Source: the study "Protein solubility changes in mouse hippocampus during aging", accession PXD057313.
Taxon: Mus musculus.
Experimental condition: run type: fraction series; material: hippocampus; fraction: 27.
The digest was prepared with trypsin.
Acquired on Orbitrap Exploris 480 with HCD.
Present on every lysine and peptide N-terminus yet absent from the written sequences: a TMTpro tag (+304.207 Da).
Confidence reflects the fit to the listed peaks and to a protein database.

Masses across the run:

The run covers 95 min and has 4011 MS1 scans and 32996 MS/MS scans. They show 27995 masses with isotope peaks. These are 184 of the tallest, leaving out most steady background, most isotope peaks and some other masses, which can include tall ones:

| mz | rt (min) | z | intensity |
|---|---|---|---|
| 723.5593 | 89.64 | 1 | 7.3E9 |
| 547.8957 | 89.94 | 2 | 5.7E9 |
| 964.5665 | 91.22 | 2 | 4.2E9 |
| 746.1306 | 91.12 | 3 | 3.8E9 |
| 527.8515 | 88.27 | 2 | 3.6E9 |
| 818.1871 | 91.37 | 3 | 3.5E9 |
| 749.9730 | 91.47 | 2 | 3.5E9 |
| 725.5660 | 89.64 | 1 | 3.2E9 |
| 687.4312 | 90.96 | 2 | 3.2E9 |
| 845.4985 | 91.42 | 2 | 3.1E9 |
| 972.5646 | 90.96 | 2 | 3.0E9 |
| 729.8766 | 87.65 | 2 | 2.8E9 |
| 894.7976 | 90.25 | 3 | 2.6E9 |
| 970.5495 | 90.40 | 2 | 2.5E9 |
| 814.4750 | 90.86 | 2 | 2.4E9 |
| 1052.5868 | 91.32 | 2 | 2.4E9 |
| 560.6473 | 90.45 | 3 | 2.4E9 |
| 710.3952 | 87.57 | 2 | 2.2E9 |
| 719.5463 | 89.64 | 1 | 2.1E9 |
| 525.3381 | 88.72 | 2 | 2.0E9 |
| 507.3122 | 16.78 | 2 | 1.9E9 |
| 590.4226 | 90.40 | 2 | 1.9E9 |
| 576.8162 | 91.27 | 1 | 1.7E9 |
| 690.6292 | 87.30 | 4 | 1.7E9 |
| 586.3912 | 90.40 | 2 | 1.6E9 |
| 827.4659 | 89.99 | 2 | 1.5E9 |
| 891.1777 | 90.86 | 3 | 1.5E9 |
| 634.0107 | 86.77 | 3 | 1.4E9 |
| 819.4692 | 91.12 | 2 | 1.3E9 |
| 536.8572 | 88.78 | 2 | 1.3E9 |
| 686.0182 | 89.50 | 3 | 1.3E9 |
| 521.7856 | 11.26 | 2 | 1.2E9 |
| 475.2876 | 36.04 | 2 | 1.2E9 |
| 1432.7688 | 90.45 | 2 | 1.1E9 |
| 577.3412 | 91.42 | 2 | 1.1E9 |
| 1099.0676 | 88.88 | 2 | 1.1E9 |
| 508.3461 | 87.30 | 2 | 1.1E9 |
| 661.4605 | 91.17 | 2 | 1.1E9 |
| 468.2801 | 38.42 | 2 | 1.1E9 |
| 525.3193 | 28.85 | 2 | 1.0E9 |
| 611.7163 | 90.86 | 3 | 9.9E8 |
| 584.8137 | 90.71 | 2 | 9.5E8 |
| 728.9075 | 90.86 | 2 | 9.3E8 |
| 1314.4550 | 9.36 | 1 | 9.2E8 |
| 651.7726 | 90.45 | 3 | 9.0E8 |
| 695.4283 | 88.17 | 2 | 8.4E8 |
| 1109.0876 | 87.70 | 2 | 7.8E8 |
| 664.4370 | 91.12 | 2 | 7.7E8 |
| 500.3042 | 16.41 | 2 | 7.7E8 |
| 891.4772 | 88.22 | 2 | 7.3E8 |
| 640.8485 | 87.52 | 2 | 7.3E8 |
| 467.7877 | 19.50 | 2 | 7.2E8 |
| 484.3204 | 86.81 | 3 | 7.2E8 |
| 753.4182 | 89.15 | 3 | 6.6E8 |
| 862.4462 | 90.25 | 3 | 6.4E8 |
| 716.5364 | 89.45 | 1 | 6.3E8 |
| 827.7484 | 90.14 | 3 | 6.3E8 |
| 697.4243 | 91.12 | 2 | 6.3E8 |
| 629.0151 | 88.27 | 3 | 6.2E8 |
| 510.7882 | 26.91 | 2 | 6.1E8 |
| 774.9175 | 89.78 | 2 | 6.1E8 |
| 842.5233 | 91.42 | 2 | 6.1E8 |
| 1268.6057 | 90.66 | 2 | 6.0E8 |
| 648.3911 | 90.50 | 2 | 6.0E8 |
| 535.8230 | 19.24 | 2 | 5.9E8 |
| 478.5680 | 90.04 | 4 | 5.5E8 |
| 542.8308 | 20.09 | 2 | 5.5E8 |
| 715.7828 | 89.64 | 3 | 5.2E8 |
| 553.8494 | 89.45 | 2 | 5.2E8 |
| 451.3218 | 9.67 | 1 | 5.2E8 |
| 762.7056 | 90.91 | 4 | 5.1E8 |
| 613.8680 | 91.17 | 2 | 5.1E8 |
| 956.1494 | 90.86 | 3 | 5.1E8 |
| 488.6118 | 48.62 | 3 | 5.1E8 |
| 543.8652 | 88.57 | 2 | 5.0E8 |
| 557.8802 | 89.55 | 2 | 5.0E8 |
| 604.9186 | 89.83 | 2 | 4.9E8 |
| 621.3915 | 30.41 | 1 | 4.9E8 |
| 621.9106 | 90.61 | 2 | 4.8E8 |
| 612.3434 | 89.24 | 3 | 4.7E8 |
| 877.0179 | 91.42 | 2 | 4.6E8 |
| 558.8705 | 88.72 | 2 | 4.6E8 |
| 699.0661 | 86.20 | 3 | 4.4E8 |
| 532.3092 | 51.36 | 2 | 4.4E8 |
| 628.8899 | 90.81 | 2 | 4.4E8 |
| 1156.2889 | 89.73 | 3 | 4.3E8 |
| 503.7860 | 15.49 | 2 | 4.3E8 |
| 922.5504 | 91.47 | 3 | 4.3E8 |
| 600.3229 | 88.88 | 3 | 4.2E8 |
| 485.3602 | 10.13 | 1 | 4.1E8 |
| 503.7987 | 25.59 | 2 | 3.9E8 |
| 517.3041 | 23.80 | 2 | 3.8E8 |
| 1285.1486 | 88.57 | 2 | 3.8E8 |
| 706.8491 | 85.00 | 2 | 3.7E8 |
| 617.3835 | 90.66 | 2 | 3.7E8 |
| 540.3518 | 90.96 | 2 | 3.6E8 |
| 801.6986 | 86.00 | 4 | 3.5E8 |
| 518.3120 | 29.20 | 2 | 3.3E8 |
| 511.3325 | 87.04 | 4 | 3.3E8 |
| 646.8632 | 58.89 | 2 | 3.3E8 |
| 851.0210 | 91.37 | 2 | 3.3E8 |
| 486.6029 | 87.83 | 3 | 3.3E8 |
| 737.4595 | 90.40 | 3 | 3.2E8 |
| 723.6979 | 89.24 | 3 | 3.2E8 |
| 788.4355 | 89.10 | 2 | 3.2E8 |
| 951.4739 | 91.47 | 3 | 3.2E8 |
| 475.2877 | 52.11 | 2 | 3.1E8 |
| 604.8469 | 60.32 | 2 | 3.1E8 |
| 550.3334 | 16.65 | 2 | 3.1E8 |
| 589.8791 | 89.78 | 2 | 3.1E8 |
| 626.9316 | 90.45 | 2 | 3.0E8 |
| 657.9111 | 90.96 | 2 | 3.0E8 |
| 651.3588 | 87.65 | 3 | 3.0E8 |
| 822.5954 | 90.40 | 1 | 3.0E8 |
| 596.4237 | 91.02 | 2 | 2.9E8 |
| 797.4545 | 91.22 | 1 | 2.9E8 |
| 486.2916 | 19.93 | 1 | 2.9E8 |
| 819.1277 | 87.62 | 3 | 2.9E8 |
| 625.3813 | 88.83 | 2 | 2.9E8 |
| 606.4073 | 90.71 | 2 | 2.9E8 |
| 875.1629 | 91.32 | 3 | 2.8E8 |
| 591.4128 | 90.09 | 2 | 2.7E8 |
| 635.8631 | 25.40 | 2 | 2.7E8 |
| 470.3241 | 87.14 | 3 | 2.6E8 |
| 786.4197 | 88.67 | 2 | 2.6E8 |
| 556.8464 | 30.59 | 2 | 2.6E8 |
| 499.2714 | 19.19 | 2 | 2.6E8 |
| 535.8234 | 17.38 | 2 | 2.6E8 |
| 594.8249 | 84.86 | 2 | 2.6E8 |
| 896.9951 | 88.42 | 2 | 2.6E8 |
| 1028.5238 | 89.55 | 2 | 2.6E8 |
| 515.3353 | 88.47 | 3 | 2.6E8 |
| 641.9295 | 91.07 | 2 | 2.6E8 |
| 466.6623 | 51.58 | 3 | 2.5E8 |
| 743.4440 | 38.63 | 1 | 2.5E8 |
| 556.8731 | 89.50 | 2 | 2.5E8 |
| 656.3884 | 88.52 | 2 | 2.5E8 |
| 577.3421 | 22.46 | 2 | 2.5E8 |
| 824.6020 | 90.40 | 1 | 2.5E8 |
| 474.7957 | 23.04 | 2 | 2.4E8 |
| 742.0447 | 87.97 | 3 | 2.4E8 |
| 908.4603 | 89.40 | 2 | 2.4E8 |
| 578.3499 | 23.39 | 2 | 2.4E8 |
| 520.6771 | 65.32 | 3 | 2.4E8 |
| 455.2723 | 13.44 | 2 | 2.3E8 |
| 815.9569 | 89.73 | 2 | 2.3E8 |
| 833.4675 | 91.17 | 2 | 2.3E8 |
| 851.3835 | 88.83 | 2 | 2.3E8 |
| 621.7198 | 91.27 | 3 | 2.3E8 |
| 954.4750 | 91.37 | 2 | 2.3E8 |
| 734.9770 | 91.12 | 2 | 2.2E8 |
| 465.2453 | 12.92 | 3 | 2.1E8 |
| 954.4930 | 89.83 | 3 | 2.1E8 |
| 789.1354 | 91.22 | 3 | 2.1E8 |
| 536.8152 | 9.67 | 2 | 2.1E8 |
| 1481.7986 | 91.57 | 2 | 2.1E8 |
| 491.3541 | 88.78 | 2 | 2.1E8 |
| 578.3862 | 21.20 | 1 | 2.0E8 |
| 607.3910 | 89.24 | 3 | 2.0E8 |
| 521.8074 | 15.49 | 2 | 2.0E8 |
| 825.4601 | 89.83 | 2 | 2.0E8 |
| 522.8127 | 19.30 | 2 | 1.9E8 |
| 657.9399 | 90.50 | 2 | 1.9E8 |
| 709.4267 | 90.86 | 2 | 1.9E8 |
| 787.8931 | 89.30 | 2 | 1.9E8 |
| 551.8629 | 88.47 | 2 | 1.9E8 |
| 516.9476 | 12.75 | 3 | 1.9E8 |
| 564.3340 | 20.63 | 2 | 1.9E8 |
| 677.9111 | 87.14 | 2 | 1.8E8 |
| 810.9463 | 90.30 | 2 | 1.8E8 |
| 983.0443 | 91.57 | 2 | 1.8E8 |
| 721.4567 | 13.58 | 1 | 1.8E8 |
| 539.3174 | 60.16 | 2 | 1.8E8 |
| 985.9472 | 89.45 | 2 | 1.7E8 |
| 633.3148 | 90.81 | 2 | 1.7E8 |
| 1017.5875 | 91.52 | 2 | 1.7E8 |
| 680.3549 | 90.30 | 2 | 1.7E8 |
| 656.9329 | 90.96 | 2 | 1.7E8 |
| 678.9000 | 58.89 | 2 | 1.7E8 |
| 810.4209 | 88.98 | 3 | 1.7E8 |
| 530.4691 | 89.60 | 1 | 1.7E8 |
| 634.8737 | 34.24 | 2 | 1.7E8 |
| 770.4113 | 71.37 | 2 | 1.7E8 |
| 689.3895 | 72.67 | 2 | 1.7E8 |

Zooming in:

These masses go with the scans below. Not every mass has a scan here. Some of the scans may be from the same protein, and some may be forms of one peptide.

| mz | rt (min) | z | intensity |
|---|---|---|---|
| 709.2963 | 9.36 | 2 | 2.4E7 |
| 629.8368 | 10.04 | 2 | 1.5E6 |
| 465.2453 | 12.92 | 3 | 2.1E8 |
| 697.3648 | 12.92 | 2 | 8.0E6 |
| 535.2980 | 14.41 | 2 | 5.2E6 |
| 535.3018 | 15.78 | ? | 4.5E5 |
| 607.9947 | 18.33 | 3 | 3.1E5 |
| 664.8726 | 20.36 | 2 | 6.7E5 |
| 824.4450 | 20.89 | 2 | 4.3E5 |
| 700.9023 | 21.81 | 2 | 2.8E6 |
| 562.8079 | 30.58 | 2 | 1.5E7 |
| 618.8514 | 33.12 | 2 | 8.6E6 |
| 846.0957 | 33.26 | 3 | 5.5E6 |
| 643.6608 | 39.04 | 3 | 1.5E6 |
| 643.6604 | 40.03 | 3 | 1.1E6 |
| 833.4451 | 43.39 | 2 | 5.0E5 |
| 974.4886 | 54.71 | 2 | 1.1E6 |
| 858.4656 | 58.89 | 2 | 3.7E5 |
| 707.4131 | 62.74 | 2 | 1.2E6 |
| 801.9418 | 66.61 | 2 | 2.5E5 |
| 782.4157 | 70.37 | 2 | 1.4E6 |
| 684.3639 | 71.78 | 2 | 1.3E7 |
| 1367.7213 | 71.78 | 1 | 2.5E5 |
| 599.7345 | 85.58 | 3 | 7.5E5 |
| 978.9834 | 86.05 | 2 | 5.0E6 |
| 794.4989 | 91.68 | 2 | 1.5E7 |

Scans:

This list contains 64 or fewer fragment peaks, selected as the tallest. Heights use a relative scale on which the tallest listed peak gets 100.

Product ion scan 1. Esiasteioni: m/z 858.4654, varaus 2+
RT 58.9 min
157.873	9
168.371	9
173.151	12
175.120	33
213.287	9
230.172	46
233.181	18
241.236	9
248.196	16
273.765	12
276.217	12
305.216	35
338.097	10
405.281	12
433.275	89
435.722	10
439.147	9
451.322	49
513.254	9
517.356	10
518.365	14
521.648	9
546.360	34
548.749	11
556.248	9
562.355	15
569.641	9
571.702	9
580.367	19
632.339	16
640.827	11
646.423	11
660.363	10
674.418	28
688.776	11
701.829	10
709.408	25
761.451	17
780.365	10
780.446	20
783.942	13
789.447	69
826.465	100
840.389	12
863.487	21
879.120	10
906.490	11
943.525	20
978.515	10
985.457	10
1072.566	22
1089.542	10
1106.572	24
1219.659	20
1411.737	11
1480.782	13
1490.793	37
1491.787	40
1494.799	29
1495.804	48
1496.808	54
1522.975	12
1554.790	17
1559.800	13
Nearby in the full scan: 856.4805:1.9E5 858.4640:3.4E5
Assignment: QIQDM(ox)AEEK [firm]
From: ELKS/Rab6-interacting/CAST family member 1 (Erc1, Q99MI1)
Identified fragments: y1 +K 451.322, y2 +E 580.367, y3 +E 709.408, y4 +A 780.446, b1 +Q 433.275, b2 +I 546.360, b3 +Q 674.418, b4 +D 789.447, y2-H2O 562.355, y5-CH4SO 863.487, y6-CH4SO 978.515, y7-CH4SO 1106.572, y8-CH4SO 1219.659, b6-CH4SO 943.525, b7-CH4SO 1072.566, a1 405.281, a2 518.365, a3 646.423, a4 761.451, precursor-CH4SO++ 826.465, intact tag 305.216

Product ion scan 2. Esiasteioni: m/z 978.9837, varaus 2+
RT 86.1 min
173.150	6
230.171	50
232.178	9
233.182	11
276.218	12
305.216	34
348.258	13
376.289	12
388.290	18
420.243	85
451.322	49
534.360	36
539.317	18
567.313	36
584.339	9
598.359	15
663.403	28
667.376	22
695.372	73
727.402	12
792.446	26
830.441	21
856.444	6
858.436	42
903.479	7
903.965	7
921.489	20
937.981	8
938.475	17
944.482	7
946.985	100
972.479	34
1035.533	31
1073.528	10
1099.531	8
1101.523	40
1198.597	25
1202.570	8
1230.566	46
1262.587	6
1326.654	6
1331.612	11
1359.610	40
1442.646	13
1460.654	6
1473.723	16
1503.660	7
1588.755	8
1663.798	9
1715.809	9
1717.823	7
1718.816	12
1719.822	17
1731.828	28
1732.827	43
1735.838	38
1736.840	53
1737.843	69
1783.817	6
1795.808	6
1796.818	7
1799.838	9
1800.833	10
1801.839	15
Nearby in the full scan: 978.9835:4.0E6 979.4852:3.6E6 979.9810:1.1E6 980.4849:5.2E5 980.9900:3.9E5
Assignment: DFQYNEEEM(ox)K [firm]
From: V-type proton ATPase subunit C 1 (Atp6v1c1, Q9Z1G3)
Identified fragments: y1 +K 451.322, y2 +M(ox) 598.359, y3 +E 727.402, y4 +E 856.444, y6 +NE 1099.531, y7 +Y 1262.587, b1 +D 420.243, b2 +F 567.313, b3 +Q 695.372, b4 +Y 858.436, b5 +N 972.479, b6 +E 1101.523, b7 +E 1230.566, b8 +E 1359.610, y2-CH4SO 534.360, y3-CH4SO 663.403, y4-CH4SO 792.446, y5-CH4SO 921.489, y6-CH4SO 1035.533, y7-CH4SO 1198.597, y8-CH4SO 1326.654, y9-CH4SO 1473.723, b9-CH4SO 1442.646, a2 539.317, a3 667.376, a4 830.441, a5 944.482, a6 1073.528, a7 1202.570, a8 1331.612, precursor-CH4SO++ 946.985, intact tag 305.216

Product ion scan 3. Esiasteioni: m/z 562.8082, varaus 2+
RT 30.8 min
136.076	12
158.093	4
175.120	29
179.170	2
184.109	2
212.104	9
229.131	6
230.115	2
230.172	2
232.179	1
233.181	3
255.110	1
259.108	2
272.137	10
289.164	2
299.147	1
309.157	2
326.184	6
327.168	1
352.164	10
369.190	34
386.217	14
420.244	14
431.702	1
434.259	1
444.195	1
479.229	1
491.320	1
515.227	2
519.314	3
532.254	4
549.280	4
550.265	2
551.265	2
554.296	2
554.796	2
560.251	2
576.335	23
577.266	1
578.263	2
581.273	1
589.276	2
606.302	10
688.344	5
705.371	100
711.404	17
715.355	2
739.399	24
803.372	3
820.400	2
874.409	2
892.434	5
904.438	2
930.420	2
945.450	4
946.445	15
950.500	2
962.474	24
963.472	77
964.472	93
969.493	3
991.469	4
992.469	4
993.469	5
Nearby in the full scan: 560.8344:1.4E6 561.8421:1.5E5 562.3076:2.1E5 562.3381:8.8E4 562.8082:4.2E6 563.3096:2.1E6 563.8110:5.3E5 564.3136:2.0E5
Assignment: DVGYPNR [firm]
From: IQ motif and SEC7 domain-containing protein 2 (Iqsec2, Q5DU25)
Identified fragments: y1 +R 175.120, y2 +N 289.164, y3 +P 386.217, y4 +Y 549.280, y5 +G 606.302, y6 +V 705.371, b1 +D 420.244, b2 +V 519.314, b3 +G 576.335, b4 +Y 739.399, b6 +PN 950.500, y1-NH3 158.093, y2-NH3 272.137, y3-NH3 369.190, y4-NH3 532.254, y5-NH3 589.276, y6-NH3 688.344, a2 491.320, a4 711.404, precursor-NH3++ 554.296, internal PN-CO 184.109, internal PN 212.104, imm Y 136.076, precursor-NH3++ iso1 554.796

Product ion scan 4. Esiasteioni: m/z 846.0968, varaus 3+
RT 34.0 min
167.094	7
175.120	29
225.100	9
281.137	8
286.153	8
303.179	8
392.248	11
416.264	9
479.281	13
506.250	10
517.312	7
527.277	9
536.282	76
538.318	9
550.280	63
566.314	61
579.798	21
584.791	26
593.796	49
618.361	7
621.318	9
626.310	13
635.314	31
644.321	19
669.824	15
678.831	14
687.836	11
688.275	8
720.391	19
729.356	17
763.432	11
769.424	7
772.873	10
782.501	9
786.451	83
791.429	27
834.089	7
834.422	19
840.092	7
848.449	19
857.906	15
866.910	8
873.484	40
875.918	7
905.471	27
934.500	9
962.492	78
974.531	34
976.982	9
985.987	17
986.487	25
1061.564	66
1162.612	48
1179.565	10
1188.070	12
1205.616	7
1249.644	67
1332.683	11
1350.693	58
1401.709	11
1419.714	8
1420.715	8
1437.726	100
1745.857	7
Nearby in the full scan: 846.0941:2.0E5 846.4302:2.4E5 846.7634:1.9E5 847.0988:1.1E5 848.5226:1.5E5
Assignment: SSSPGAGGGHSTSTSTSPATTLQR [firm]
From: IQ motif and SEC7 domain-containing protein 2 (Iqsec2, Q5DU25)
Identified fragments: y1 +R 175.120, y2 +Q 303.179, y3 +L 416.264, y4 +T 517.312, y5 +T 618.361, y7 +PA 786.451, y8 +S 873.484, y9 +T 974.531, y10 +S 1061.564, y11 +T 1162.612, y12 +S 1249.644, y13 +T 1350.693, y14 +S 1437.726, y18 1745.857, y21++ +PGA 985.987, b1 +S 392.248, b2 +S 479.281, b3 +S 566.314, b5 +PG 720.391, b6 +A 791.429, b7 +G 848.449, b8 +G 905.471, b9 +G 962.492, b10++ +H 550.280, b11++ +S 593.796, b12++ +T 644.321, b13++ +S 687.836, b17++ 875.918, y2-NH3 286.153, y7-NH3 769.424, y13-H2O 1332.683, y14-H2O 1419.714, y21-H2O++ 976.982, b11-H2O++ 584.791, b12-H2O++ 635.314, b13-H2O++ 678.831, b14-H2O++ 729.356, b15-H2O++ 772.873, b17-H2O++ 866.910, a3 538.318, a6 763.432, a9 934.500, precursor-H2O+++ 840.092, internal HS 225.100, y21++ iso1 986.487, y14-H2O iso1 1420.715

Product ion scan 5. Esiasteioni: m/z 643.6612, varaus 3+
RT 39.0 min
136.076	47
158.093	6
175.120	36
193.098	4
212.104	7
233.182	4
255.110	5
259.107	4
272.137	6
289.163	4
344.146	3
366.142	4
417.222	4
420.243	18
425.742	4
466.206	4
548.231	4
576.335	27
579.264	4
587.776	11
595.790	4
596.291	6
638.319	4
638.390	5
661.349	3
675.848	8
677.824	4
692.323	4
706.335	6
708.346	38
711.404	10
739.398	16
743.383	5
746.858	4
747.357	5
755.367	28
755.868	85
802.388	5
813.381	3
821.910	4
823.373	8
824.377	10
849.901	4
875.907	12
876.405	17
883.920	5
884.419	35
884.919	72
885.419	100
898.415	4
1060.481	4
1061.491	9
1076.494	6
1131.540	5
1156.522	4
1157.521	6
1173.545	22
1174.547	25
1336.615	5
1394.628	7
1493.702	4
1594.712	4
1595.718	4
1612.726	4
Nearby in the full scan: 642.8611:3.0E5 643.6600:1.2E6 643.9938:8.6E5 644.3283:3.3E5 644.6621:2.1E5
Compared with scan 3, the neutral mass is about 804.36 Da heavier. The peaks in common include that scan's b1, b3, b4, y1 and y2.
Assignment: DVGYPNRDGAYQNR [firm]
From: IQ motif and SEC7 domain-containing protein 2 (Iqsec2, Q5DU25)
Identified fragments: y1 +R 175.120, y2 +N 289.163, y3 +Q 417.222, y6 +GAY 708.346, y7 +D 823.373, y10++ +PNR 595.790, y13++ +VGY 755.367, b1 +D 420.243, b3 +VG 576.335, b4 +Y 739.398, y1-NH3 158.093, y2-NH3 272.137, y9-NH3 1076.494, y10-NH3 1173.545, y11-NH3 1336.615, y13-NH3++ 746.858, a4 711.404, imm Y 136.076, y10++ iso1 596.291, y13-NH3++ iso1 747.357, y10-NH3 iso1 1174.547

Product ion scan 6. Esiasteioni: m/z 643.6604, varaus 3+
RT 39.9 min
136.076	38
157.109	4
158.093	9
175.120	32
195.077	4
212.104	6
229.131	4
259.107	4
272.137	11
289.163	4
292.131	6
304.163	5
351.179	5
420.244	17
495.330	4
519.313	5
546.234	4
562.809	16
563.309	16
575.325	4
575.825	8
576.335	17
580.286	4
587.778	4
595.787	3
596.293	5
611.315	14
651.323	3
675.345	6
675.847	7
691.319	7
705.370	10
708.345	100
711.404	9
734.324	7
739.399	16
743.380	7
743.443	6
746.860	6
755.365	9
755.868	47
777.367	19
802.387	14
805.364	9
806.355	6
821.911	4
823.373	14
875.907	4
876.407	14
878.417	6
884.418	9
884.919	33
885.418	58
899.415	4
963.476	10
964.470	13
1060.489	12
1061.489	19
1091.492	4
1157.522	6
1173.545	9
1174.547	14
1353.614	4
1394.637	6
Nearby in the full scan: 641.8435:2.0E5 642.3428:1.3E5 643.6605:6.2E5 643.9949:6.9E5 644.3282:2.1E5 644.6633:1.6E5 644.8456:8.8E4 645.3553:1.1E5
The same precursor as scan 5. The peaks in common include that scan's b3, b4, y1, y2, y6, y7, y10++ and y13++.
Assignment: DVGYPNRDGAYQNR [firm]
From: IQ motif and SEC7 domain-containing protein 2 (Iqsec2, Q5DU25)
Identified fragments: y1 +R 175.120, y2 +N 289.163, y4 +YQ 580.286, y5 +A 651.323, y6 +G 708.345, y7 +D 823.373, y10++ +PNR 595.787, y13++ +VGY 755.365, b1 +D 420.244, b2 +V 519.313, b3 +G 576.335, b4 +Y 739.399, b8++ 611.315, b10++ +GA 675.345, y1-H2O 157.109, y1-NH3 158.093, y2-NH3 272.137, y6-NH3 691.319, y7-H2O 805.364, y10-NH3 1173.545, y13-NH3++ 746.860, a4 711.404, internal PN 212.104, internal YQ 292.131, imm Y 136.076, y10++ iso1 596.293, b10++ iso1 675.847, y10-NH3 iso1 1174.547

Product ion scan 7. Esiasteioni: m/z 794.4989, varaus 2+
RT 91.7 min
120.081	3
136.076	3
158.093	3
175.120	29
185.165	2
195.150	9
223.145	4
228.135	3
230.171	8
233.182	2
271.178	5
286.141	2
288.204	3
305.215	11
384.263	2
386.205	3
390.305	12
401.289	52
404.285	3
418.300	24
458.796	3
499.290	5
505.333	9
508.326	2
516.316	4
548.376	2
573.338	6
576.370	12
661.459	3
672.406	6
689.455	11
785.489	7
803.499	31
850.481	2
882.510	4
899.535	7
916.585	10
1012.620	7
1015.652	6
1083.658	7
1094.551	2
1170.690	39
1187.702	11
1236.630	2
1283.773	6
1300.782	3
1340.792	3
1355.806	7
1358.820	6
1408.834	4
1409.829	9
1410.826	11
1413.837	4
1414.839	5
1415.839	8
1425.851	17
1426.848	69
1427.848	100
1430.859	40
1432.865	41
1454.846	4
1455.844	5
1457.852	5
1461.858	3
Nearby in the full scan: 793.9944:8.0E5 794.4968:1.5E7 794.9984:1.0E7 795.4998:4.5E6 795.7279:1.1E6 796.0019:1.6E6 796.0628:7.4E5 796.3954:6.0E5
Assignment: ISALNIVGDLLR [firm]
From: Nuclear distribution protein nudE homolog 1 (Nde1, Q9CZA6) (or a close relative)
Identified fragments: y1 +R 175.120, y2 +L 288.204, y3 +L 401.289, y4 +D 516.316, y5 +G 573.338, y6 +V 672.406, y7 +I 785.489, y8 +N 899.535, y9 +L 1012.620, y10 +A 1083.658, y11 +S 1170.690, b1 +I 418.300, b2 +S 505.333, b3 +A 576.370, b4 +L 689.455, b5 +N 803.499, b6 +I 916.585, b7 +V 1015.652, b9 +GD 1187.702, b10 +L 1300.782, y1-NH3 158.093, y2-NH3 271.178, y3-NH3 384.263, y4-NH3 499.290, y8-NH3 882.510, a1 390.305, a3 548.376, a4 661.459, internal LN 228.135, internal GDL 286.141, internal SALN 386.205, intact tag 305.215

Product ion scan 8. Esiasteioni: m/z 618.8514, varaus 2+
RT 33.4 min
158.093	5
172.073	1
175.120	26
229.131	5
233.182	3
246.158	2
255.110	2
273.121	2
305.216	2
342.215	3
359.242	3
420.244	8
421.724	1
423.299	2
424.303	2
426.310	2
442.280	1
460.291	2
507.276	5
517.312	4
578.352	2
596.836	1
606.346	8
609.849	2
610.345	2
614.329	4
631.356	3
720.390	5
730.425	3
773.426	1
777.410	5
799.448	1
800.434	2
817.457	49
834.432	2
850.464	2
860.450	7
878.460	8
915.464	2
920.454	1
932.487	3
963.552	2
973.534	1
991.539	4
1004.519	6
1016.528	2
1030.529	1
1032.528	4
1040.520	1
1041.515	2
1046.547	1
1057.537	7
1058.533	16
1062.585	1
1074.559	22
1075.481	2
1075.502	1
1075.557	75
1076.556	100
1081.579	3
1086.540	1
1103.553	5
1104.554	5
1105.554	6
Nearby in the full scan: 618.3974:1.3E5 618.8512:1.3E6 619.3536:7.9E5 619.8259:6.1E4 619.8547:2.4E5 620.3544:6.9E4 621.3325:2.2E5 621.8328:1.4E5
Assignment: DSVNGTLAR [firm]
From: IQ motif and SEC7 domain-containing protein 2 (Iqsec2, Q5DU25)
Identified fragments: y1 +R 175.120, y2 +A 246.158, y3 +L 359.242, y4 +T 460.291, y5 +G 517.312, y6 +N 631.356, y7 +V 730.425, y8 +S 817.457, b1 +D 420.244, b2 +S 507.276, b3 +V 606.346, b4 +N 720.390, b5 +G 777.410, b6 +T 878.460, b7 +L 991.539, b8 +A 1062.585, y1-NH3 158.093, y2-NH3 229.131, y3-NH3 342.215, y4-H2O 442.280, y6-NH3 614.329, y8-H2O 799.448, y8-NH3 800.434, b6-H2O 860.450, b7-H2O 973.534, a3 578.352, a6 850.464, a7 963.552, precursor-H2O++ 609.849, internal NGT-H2O 255.110, internal NGT 273.121, intact tag 305.216, precursor-H2O++ iso1 610.345

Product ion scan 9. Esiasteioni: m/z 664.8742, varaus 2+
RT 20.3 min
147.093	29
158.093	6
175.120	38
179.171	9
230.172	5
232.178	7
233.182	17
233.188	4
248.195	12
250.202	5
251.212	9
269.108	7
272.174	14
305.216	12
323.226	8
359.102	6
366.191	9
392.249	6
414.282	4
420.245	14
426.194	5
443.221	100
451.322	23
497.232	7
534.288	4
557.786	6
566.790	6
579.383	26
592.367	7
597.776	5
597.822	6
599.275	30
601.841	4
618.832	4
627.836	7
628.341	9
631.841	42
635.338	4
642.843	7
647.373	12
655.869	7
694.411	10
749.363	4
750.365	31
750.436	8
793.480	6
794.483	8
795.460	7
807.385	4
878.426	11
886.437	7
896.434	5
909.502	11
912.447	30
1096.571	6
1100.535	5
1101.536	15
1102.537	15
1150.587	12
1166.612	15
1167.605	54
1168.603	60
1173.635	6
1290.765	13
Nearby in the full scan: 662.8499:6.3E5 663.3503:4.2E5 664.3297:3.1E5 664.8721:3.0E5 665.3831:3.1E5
Assignment: DNTDGAK [firm]
From: Laminin subunit gamma-1 (Lamc1, P02468)
Identified fragments: y1 +K 451.322, y3 +GA 579.383, y4 +D 694.411, y5 +T 795.460, y6 +N 909.502, b1 +D 420.245, b2 +N 534.288, b3 +T 635.338, b4 +D 750.365, b5 +G 807.385, b6 +A 878.426, a1 392.249, precursor-H2O++ 655.869, intact tag 305.216

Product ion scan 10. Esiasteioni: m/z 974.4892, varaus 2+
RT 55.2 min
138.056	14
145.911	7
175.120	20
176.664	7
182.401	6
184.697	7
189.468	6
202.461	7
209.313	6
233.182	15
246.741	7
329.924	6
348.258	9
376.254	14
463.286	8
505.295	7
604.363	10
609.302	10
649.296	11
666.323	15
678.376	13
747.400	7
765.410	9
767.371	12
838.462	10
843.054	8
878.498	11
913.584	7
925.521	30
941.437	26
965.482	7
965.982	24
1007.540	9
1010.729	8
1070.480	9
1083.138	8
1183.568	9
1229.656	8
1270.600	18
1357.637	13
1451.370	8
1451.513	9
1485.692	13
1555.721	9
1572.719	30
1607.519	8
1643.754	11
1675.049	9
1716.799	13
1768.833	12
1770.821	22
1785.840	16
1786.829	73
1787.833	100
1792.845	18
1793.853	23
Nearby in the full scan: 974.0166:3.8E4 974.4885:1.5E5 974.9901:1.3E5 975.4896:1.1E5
Assignment: ASQSSLESSTGPSYSR [firm]
From: Regulating synaptic membrane exocytosis protein 2 (Rims2, Q9EQZ7)
Identified fragments: y1 +R 175.120, y5 609.302, y6 +G 666.323, y7 +T 767.371, y9 +SS 941.437, y10 +E 1070.480, y11 +L 1183.568, y12 +S 1270.600, y13 +S 1357.637, y14 +Q 1485.692, y15 +S 1572.719, b1 +A 376.254, b2 +S 463.286, b4 +QS 678.376, b5 +S 765.410, b6 +L 878.498, b7 +E 1007.540, y6-NH3 649.296, b5-H2O 747.400, a1 348.258, precursor-H2O++ 965.482, precursor-NH3++ 965.982

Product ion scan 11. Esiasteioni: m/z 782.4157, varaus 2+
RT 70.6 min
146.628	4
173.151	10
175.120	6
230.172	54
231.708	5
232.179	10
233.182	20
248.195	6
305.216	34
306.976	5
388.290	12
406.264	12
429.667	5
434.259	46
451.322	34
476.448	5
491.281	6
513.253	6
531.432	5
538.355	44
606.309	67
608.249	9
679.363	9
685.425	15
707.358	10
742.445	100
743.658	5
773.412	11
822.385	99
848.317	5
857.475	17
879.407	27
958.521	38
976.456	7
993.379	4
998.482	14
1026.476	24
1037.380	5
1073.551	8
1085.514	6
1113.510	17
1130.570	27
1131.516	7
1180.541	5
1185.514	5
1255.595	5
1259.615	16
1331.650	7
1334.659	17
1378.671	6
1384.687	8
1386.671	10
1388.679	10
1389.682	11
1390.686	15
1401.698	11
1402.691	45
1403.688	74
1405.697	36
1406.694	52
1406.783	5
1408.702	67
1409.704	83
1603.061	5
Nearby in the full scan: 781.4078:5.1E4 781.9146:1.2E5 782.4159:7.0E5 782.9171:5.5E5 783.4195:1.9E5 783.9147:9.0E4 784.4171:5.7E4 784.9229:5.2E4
Assignment: EGDTDGFSK [firm]
From: Oligophrenin-1 (Ophn1, Q99J31)
Identified fragments: y1 +K 451.322, y2 +S 538.355, y3 +F 685.425, y4 +G 742.445, y5 +D 857.475, y6 +T 958.521, y7 +D 1073.551, y8 +G 1130.570, b1 +E 434.259, b2 +G 491.281, b3 +D 606.309, b4 +T 707.358, b5 +D 822.385, b6 +G 879.407, b7 +F 1026.476, b8 +S 1113.510, a1 406.264, a4 679.363, a7 998.482, a8 1085.514, precursor-H2O++ 773.412, intact tag 305.216

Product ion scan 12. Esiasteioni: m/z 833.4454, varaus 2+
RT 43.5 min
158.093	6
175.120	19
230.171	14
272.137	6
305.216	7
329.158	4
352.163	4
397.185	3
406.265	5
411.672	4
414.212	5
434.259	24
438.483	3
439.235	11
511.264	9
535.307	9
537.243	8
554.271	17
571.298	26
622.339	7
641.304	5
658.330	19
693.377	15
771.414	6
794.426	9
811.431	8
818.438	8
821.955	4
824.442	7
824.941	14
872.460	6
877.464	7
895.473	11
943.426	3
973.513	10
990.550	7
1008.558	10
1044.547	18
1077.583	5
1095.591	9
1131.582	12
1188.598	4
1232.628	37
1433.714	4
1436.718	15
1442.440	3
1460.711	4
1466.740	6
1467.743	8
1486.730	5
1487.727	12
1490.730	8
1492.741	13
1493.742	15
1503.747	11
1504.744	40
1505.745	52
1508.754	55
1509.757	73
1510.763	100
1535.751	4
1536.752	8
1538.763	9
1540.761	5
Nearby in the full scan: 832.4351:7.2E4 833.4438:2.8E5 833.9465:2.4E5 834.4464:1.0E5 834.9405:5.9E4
Assignment: ETSATTLSPGAGNR [firm]
From: Testis-expressed protein 264 homolog (Tex264, E9Q137)
Identified fragments: y1 +R 175.120, y6 571.298, y7 +S 658.330, y8 +L 771.414, y9 +T 872.460, y10 +T 973.513, y11 +A 1044.547, y12 +S 1131.582, y13 +T 1232.628, b1 +E 434.259, b2 +T 535.307, b3 +S 622.339, b4 +A 693.377, b5 +T 794.426, b6 +T 895.473, b7 +L 1008.558, b8 +S 1095.591, y1-NH3 158.093, y2-NH3 272.137, y3-NH3 329.158, y6-NH3 554.271, y7-NH3 641.304, b6-H2O 877.464, b7-H2O 990.550, b8-H2O 1077.583, a1 406.265, precursor-H2O++ 824.442, internal PGAGN 397.185, intact tag 305.216

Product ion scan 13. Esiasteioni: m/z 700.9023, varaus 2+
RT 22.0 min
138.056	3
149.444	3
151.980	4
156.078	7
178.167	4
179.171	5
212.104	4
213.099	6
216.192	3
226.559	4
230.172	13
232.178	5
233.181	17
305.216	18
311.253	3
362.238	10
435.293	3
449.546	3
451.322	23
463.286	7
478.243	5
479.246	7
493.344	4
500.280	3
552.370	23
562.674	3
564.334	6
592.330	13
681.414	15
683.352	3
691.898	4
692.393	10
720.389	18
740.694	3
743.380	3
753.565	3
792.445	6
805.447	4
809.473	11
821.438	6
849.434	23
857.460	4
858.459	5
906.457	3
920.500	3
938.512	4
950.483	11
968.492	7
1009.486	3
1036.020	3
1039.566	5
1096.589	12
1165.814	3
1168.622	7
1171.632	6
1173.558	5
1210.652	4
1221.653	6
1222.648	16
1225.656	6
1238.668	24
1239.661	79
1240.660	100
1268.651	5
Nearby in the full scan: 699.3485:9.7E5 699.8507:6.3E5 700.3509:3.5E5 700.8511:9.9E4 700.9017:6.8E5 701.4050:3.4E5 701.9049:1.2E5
Assignment: GTEQETK [firm]
From: Diacylglycerol kinase iota (Dgki, D3YWQ0)
Identified fragments: y1 +K 451.322, y2 +T 552.370, y3 +E 681.414, y4 +Q 809.473, y5 +E 938.512, y6 +T 1039.566, b1 +G 362.238, b2 +T 463.286, b3 +E 592.330, b4 +Q 720.389, b5 +E 849.434, b6 +T 950.483, y4-NH3 792.445, y5-H2O 920.500, a2 435.293, a3 564.334, a5 821.438, precursor-H2O++ 691.898, precursor-NH3++ 692.393, intact tag 305.216

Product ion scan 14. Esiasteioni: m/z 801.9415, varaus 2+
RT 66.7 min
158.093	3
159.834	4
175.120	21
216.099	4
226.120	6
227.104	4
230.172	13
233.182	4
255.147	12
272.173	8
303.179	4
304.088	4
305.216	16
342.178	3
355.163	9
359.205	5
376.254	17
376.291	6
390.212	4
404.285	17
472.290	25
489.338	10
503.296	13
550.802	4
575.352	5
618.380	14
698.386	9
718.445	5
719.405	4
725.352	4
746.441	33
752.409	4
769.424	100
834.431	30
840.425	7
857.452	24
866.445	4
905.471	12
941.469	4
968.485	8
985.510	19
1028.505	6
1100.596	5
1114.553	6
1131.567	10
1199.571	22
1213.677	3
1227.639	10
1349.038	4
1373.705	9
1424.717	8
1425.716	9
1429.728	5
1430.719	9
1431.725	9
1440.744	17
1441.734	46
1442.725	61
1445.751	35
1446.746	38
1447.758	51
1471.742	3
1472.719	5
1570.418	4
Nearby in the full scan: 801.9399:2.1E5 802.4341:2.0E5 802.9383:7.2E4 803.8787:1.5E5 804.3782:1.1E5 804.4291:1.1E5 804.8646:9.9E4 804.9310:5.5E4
Assignment: ALEQPQEISQR [good]
From: Potassium channel subfamily K member 2 (Kcnk2, P97438)
Identified fragments: y1 +R 175.120, y2 +Q 303.179, y3 +S 390.212, y4 +I 503.296, y7 +PQE 857.452, y8 +Q 985.510, y9 +E 1114.553, y10 +L 1227.639, b1 +A 376.254, b2 +L 489.338, b3 +E 618.380, b4 +Q 746.441, b7 +PQE 1100.596, b8 +I 1213.677, y1-NH3 158.093, y7-NH3 840.425, y8-NH3 968.485, a4 718.445, internal EQP 355.163, intact tag 305.216
Likely co-fragmented peptide: VGNSGDAPELSPR, 2+, precursor 801.93. Ions: y2 272.173, y3 359.205, y4 472.290, b3 575.352, y6 698.386, b5 719.405, y7 769.424, b6 834.431, b7 905.471, y9 941.469, y10 1028.505, b9 1131.567, y12 1199.571

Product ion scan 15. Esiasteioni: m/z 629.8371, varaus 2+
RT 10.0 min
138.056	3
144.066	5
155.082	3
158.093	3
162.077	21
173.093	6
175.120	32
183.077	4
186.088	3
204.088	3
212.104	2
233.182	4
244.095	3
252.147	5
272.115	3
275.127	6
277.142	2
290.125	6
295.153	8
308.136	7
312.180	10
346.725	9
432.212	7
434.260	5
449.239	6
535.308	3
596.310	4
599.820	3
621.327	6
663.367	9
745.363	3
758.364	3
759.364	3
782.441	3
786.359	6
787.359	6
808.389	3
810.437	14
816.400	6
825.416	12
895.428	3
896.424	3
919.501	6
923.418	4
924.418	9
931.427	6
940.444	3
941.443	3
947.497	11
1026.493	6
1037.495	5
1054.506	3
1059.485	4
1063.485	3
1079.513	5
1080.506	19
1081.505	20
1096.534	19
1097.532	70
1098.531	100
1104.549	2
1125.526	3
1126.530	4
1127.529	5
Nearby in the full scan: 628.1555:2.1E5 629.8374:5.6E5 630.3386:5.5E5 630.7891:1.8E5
Assignment: ETQFHHR [firm]
From: IQ motif and SEC7 domain-containing protein 2 (Iqsec2, Q5DU25)
Identified fragments: y1 +R 175.120, y2 +H 312.180, y3 +H 449.239, y4 +F 596.310, y6 +TQ 825.416, b1 +E 434.260, b2 +T 535.308, b3 +Q 663.367, b4 +F 810.437, b5 +H 947.497, y1-NH3 158.093, y2-NH3 295.153, y3-NH3 432.212, y6-NH3 808.389, a4 782.441, a5 919.501, precursor-NH3++ 621.327

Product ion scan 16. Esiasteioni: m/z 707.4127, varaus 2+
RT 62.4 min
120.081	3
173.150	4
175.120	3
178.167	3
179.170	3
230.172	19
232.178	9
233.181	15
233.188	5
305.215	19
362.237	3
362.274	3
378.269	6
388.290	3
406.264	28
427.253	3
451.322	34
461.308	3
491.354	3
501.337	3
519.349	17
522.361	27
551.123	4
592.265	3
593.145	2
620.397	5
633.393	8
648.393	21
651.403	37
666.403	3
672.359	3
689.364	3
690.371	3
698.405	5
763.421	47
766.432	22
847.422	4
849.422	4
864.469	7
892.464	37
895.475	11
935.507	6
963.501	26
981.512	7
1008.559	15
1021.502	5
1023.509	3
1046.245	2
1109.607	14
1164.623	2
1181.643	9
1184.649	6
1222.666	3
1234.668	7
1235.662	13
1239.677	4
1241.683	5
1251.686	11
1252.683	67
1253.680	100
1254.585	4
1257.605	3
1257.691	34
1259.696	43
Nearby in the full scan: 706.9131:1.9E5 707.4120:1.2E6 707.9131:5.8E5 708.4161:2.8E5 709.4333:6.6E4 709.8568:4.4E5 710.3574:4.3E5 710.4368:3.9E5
Assignment: TLEDEAK [firm]
From: Myosin-9 (Myh9, Q8VDD5)
Identified fragments: y1 +K 451.322, y2 +A 522.361, y3 +E 651.403, y4 +D 766.432, y5 +E 895.475, y6 +L 1008.559, b1 +T 406.264, b2 +L 519.349, b3 +E 648.393, b4 +D 763.421, b5 +E 892.464, b6 +A 963.501, y3-H2O 633.393, b2-H2O 501.337, a1 378.269, a2 491.354, a3 620.397, a5 864.469, a6 935.507, precursor-H2O++ 698.405, intact tag 305.215

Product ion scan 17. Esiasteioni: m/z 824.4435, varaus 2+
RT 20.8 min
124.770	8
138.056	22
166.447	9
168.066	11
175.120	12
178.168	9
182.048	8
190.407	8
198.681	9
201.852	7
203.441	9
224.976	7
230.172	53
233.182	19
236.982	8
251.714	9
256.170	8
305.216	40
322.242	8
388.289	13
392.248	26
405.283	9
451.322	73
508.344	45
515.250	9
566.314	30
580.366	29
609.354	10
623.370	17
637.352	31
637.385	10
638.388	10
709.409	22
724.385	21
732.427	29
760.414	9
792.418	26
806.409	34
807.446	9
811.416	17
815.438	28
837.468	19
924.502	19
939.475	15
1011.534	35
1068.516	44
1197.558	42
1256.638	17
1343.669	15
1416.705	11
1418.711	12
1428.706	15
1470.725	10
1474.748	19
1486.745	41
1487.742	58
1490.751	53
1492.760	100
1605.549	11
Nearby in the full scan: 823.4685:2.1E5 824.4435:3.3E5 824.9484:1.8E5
Assignment: SSSASSQEEK [firm]
From: Tuberin (Tsc2, Q61037)
Identified fragments: y1 +K 451.322, y2 +E 580.366, y3 +E 709.409, y4 +Q 837.468, y5 +S 924.502, y6 +S 1011.534, y9 +SSA 1256.638, b1 +S 392.248, b3 +SS 566.314, b4 +A 637.352, b5 +S 724.385, b6 +S 811.416, b7 +Q 939.475, b8 +E 1068.516, b9 +E 1197.558, a4 609.354, precursor-H2O++ 815.438, intact tag 305.216

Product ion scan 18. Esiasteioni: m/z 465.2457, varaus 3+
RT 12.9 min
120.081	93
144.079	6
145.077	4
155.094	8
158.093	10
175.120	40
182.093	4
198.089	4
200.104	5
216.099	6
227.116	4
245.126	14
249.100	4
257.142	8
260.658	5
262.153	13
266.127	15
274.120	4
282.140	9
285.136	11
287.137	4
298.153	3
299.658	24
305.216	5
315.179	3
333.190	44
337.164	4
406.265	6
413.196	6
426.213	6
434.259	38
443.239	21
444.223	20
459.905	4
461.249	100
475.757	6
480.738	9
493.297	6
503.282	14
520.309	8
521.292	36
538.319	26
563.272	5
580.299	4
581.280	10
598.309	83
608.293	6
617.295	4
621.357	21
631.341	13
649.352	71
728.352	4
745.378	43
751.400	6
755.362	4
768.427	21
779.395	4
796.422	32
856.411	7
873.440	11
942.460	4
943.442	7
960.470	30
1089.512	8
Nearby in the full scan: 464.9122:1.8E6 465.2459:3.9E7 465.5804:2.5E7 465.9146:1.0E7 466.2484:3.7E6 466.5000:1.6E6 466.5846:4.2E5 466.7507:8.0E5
Assignment: ESQFHQASR [firm]
From: IQ motif and SEC7 domain-containing protein 2 (Iqsec2, Q5DU25)
Identified fragments: y1 +R 175.120, y2 +S 262.153, y3 +A 333.190, y4 +Q 461.249, y5 +H 598.309, y5++ 299.658, y6 +F 745.378, y7 +Q 873.440, y8 +S 960.470, y8++ 480.738, b1 +E 434.259, b2 +S 521.292, b3 +Q 649.352, b4 +F 796.422, y1-NH3 158.093, y2-NH3 245.126, y3-H2O 315.179, y4-H2O 443.239, y4-NH3 444.223, y5-H2O 580.299, y5-NH3 581.280, y6-NH3 728.352, y7-NH3 856.411, y8-H2O 942.460, y8-NH3 943.442, b2-H2O 503.282, b3-H2O 631.341, b4-NH3 779.395, a1 406.265, a2 493.297, a3 621.357, a4 768.427, internal SQ-H2O 198.089, internal QA 200.104, internal SQ 216.099, internal FH-CO 257.142, internal HQ 266.127, internal FH 285.136, internal QAS 287.137, internal HQA 337.164, internal QFH 413.196, imm F 120.081, intact tag 305.216

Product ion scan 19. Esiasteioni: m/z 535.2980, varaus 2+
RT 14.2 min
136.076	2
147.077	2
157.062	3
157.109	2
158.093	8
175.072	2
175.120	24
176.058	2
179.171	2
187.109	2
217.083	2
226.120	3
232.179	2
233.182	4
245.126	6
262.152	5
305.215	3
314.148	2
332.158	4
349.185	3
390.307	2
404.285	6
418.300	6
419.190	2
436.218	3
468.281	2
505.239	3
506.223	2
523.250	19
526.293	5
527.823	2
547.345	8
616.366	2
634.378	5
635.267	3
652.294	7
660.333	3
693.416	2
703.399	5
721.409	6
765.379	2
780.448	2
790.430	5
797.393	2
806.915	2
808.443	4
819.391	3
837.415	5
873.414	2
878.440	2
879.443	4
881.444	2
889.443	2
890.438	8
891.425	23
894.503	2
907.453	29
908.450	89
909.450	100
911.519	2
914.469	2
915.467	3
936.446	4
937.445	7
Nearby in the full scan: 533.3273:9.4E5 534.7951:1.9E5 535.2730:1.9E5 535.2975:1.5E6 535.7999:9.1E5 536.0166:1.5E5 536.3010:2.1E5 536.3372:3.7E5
Assignment: IESSSSR [firm]
From: Basement membrane-specific heparan sulfate proteoglycan core protein (Hspg2, Q05793)
Identified fragments: y1 +R 175.120, y2 +S 262.152, y3 +S 349.185, y4 +S 436.218, y5 +S 523.250, y6 +E 652.294, b1 +I 418.300, b2 +E 547.345, b3 +S 634.378, b4 +S 721.409, b5 +S 808.443, y1-H2O 157.109, y1-NH3 158.093, y2-NH3 245.126, y3-NH3 332.158, y4-NH3 419.190, y5-H2O 505.239, y5-NH3 506.223, y6-NH3 635.267, b3-H2O 616.366, b4-H2O 703.399, b5-H2O 790.430, a1 390.307, a4 693.416, a5 780.448, precursor-H2O++ 526.293, intact tag 305.215

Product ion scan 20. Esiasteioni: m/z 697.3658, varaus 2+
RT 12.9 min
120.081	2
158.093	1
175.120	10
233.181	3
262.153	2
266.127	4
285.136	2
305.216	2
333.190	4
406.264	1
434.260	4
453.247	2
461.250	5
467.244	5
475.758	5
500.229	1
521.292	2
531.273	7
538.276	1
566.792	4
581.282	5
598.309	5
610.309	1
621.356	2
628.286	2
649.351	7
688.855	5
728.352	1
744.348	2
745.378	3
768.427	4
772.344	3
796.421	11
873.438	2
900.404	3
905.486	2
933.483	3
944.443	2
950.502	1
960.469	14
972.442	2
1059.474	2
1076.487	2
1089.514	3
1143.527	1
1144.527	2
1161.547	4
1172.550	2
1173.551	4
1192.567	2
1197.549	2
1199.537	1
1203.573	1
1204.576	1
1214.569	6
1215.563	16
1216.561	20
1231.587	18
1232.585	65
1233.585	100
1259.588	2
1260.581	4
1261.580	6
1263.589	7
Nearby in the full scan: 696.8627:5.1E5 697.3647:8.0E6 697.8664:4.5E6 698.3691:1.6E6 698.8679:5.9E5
The same neutral mass as scan 18, at another charge and at about the same time. Recurring here: scan 18's y1, y2, y3, y4, y5, y6, y7 and y8.
Assignment: ESQFHQASR [firm]
From: IQ motif and SEC7 domain-containing protein 2 (Iqsec2, Q5DU25)
Identified fragments: y1 +R 175.120, y2 +S 262.153, y3 +A 333.190, y4 +Q 461.250, y5 +H 598.309, y6 +F 745.378, y7 +Q 873.438, y8 +S 960.469, b1 +E 434.260, b2 +S 521.292, b3 +Q 649.351, b4 +F 796.421, b5 +H 933.483, b5++ 467.244, b6++ +Q 531.273, b7++ +A 566.792, b8++ +S 610.309, y1-NH3 158.093, y5-NH3 581.282, y6-NH3 728.352, a1 406.264, a3 621.356, a4 768.427, a5 905.486, precursor-NH3++ 688.855, internal SQFH 500.229, imm F 120.081, intact tag 305.216

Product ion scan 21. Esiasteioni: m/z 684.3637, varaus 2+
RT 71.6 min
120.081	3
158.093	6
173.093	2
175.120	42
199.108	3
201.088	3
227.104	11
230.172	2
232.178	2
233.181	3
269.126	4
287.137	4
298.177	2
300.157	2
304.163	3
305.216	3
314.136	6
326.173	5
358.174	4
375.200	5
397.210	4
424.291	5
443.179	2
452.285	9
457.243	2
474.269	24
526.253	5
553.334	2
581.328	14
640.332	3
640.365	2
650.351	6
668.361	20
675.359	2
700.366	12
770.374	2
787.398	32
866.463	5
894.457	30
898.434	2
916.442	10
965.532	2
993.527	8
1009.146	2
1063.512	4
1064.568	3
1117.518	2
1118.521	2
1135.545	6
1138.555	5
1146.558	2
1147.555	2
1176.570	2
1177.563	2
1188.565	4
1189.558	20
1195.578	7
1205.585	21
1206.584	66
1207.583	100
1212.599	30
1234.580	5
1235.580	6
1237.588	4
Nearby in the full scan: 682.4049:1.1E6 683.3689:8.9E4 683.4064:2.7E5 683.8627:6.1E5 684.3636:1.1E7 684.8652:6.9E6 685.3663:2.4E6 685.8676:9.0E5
Assignment: FESPEVAER [firm]
From: Heterogeneous nuclear ribonucleoprotein M (Hnrnpm, Q9D0E1)
Identified fragments: y1 +R 175.120, y2 +E 304.163, y3 +A 375.200, y4 +V 474.269, y6 +PE 700.366, y7 +S 787.398, y8 +E 916.442, b1 +F 452.285, b2 +E 581.328, b3 +S 668.361, b5 +PE 894.457, b6 +V 993.527, b7 +A 1064.568, y1-NH3 158.093, y2-NH3 287.137, y3-NH3 358.174, y4-NH3 457.243, y7-NH3 770.374, y8-H2O 898.434, b3-H2O 650.351, a1 424.291, a2 553.334, a3 640.365, a5 866.463, a6 965.532, precursor-H2O++ 675.359, internal AE-CO 173.093, internal PE-CO 199.108, internal AE 201.088, internal PE 227.104, internal EVA 300.157, internal ESP 314.136, internal PEV 326.173, internal PEVA 397.210, internal ESPE 443.179, internal PEVAE 526.253, imm F 120.081, intact tag 305.216

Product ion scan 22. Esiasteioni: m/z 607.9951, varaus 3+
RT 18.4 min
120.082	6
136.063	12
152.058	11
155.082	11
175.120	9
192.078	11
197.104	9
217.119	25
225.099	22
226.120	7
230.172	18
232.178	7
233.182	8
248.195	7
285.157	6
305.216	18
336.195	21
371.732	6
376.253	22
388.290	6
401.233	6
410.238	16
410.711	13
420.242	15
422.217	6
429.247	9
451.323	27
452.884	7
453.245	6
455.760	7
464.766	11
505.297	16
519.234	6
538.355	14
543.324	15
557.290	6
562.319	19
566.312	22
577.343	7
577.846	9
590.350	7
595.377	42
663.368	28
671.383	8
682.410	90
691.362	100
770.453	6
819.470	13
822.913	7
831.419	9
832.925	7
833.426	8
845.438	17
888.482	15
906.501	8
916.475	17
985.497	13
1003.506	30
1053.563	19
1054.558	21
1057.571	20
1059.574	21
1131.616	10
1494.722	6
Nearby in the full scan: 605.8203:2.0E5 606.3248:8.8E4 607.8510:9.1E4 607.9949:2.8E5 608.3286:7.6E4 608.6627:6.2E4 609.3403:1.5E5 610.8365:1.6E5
Assignment: AEGEPGASHSGSK [firm]
From: Zinc finger protein 280D (Znf280d, Q68FE8)
Identified fragments: y1 +K 451.323, y2 +S 538.355, y3 +G 595.377, y4 +S 682.410, y5 +H 819.470, y5++ 410.238, y6 +S 906.501, y9 +PGA 1131.616, y9++ 566.312, b1 +A 376.253, b2 +E 505.297, b3 +G 562.319, b4 +E 691.362, b6 +PG 845.438, b7 +A 916.475, b8 +S 1003.506, y5-H2O++ 401.233, b8-H2O 985.497, a4 663.368, a7 888.482, internal PG 155.082, internal SH-CO 197.104, internal SH 225.099, internal PGA 226.120, intact tag 305.216

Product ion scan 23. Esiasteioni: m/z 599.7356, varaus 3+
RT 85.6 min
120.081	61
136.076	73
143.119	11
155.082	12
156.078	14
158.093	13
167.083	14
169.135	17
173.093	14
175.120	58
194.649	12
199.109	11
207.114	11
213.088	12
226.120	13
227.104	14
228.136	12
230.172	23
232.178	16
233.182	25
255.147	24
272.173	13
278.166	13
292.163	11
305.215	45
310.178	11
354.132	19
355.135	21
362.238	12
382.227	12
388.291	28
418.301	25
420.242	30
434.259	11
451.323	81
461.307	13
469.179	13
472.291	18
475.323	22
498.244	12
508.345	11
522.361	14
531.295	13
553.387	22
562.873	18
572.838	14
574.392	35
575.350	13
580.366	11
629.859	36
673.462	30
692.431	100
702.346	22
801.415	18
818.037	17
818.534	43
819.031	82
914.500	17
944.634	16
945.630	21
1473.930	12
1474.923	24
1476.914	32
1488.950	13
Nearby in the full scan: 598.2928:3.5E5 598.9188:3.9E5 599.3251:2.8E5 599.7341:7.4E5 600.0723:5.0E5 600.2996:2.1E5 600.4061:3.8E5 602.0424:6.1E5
Assignment: GLVVKPGSK [firm]
From: Regulating synaptic membrane exocytosis protein 2 (Rims2, Q9EQZ7)
Identified fragments: y1 +K 451.323, y4 +PGS 692.431, y5++ +K 562.873, b1 +G 362.238, b2 +L 475.323, b3 +V 574.392, b4 +V 673.462, b5++ +K 553.387, intact tag 305.215

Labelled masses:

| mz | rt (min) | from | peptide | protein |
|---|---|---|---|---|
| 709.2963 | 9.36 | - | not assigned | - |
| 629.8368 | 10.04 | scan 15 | ETQFHHR | Iqsec2 |
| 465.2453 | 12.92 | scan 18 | ESQFHQASR | Iqsec2 |
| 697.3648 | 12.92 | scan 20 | ESQFHQASR | Iqsec2 |
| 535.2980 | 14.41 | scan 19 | IESSSSR | Hspg2 |
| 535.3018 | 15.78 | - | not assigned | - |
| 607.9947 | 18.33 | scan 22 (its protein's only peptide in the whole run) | AEGEPGASHSGSK | Znf280d (rests on one peptide) |
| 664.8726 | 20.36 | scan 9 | DNTDGAK | Lamc1 |
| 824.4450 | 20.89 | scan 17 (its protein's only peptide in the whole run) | SSSASSQEEK | Tsc2 (rests on one peptide) |
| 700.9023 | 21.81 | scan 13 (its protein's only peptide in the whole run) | GTEQETK | Dgki (rests on one peptide) |
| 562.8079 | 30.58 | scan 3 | DVGYPNR | Iqsec2 |
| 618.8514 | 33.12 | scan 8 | DSVNGTLAR | Iqsec2 |
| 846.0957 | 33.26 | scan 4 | SSSPGAGGGHSTSTSTSPATTLQR | Iqsec2 |
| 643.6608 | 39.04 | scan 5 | DVGYPNRDGAYQNR | Iqsec2 |
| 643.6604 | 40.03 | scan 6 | DVGYPNRDGAYQNR | Iqsec2 |
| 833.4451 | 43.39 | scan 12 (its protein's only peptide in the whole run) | ETSATTLSPGAGNR | Tex264 (rests on one peptide) |
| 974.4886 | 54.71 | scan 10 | ASQSSLESSTGPSYSR | Rims2 |
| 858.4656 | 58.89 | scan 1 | QIQDM(ox)AEEK | Erc1 |
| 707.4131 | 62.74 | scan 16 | TLEDEAK | Myh9 |
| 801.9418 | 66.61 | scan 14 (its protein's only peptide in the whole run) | ALEQPQEISQR | Kcnk2 (rests on one peptide) |
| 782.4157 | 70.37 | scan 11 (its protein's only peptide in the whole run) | EGDTDGFSK | Ophn1 (rests on one peptide) |
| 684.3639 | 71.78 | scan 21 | FESPEVAER | Hnrnpm |
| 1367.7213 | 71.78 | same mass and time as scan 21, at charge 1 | FESPEVAER | Hnrnpm |
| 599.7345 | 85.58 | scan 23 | GLVVKPGSK | Rims2 |
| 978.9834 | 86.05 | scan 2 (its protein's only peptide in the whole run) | DFQYNEEEM(ox)K | Atp6v1c1 (rests on one peptide) |
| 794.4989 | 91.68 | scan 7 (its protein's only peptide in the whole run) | ISALNIVGDLLR | Nde1 (or a close relative) (rests on one peptide) |

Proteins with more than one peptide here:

- Scans 3, 4, 5, 6, 8, 15, 18 and 20: 6 peptides of IQ motif and SEC7 domain-containing protein 2 (Iqsec2, Q5DU25). These scans cover residues 94-100, 104-126, 212-235 and 1104-1112 of its 1478 residues.
- Scans 10 and 23: 2 peptides of Regulating synaptic membrane exocytosis protein 2 (Rims2, Q9EQZ7). These scans cover residues 1400-1408 and 1514-1529 of its 1530 residues.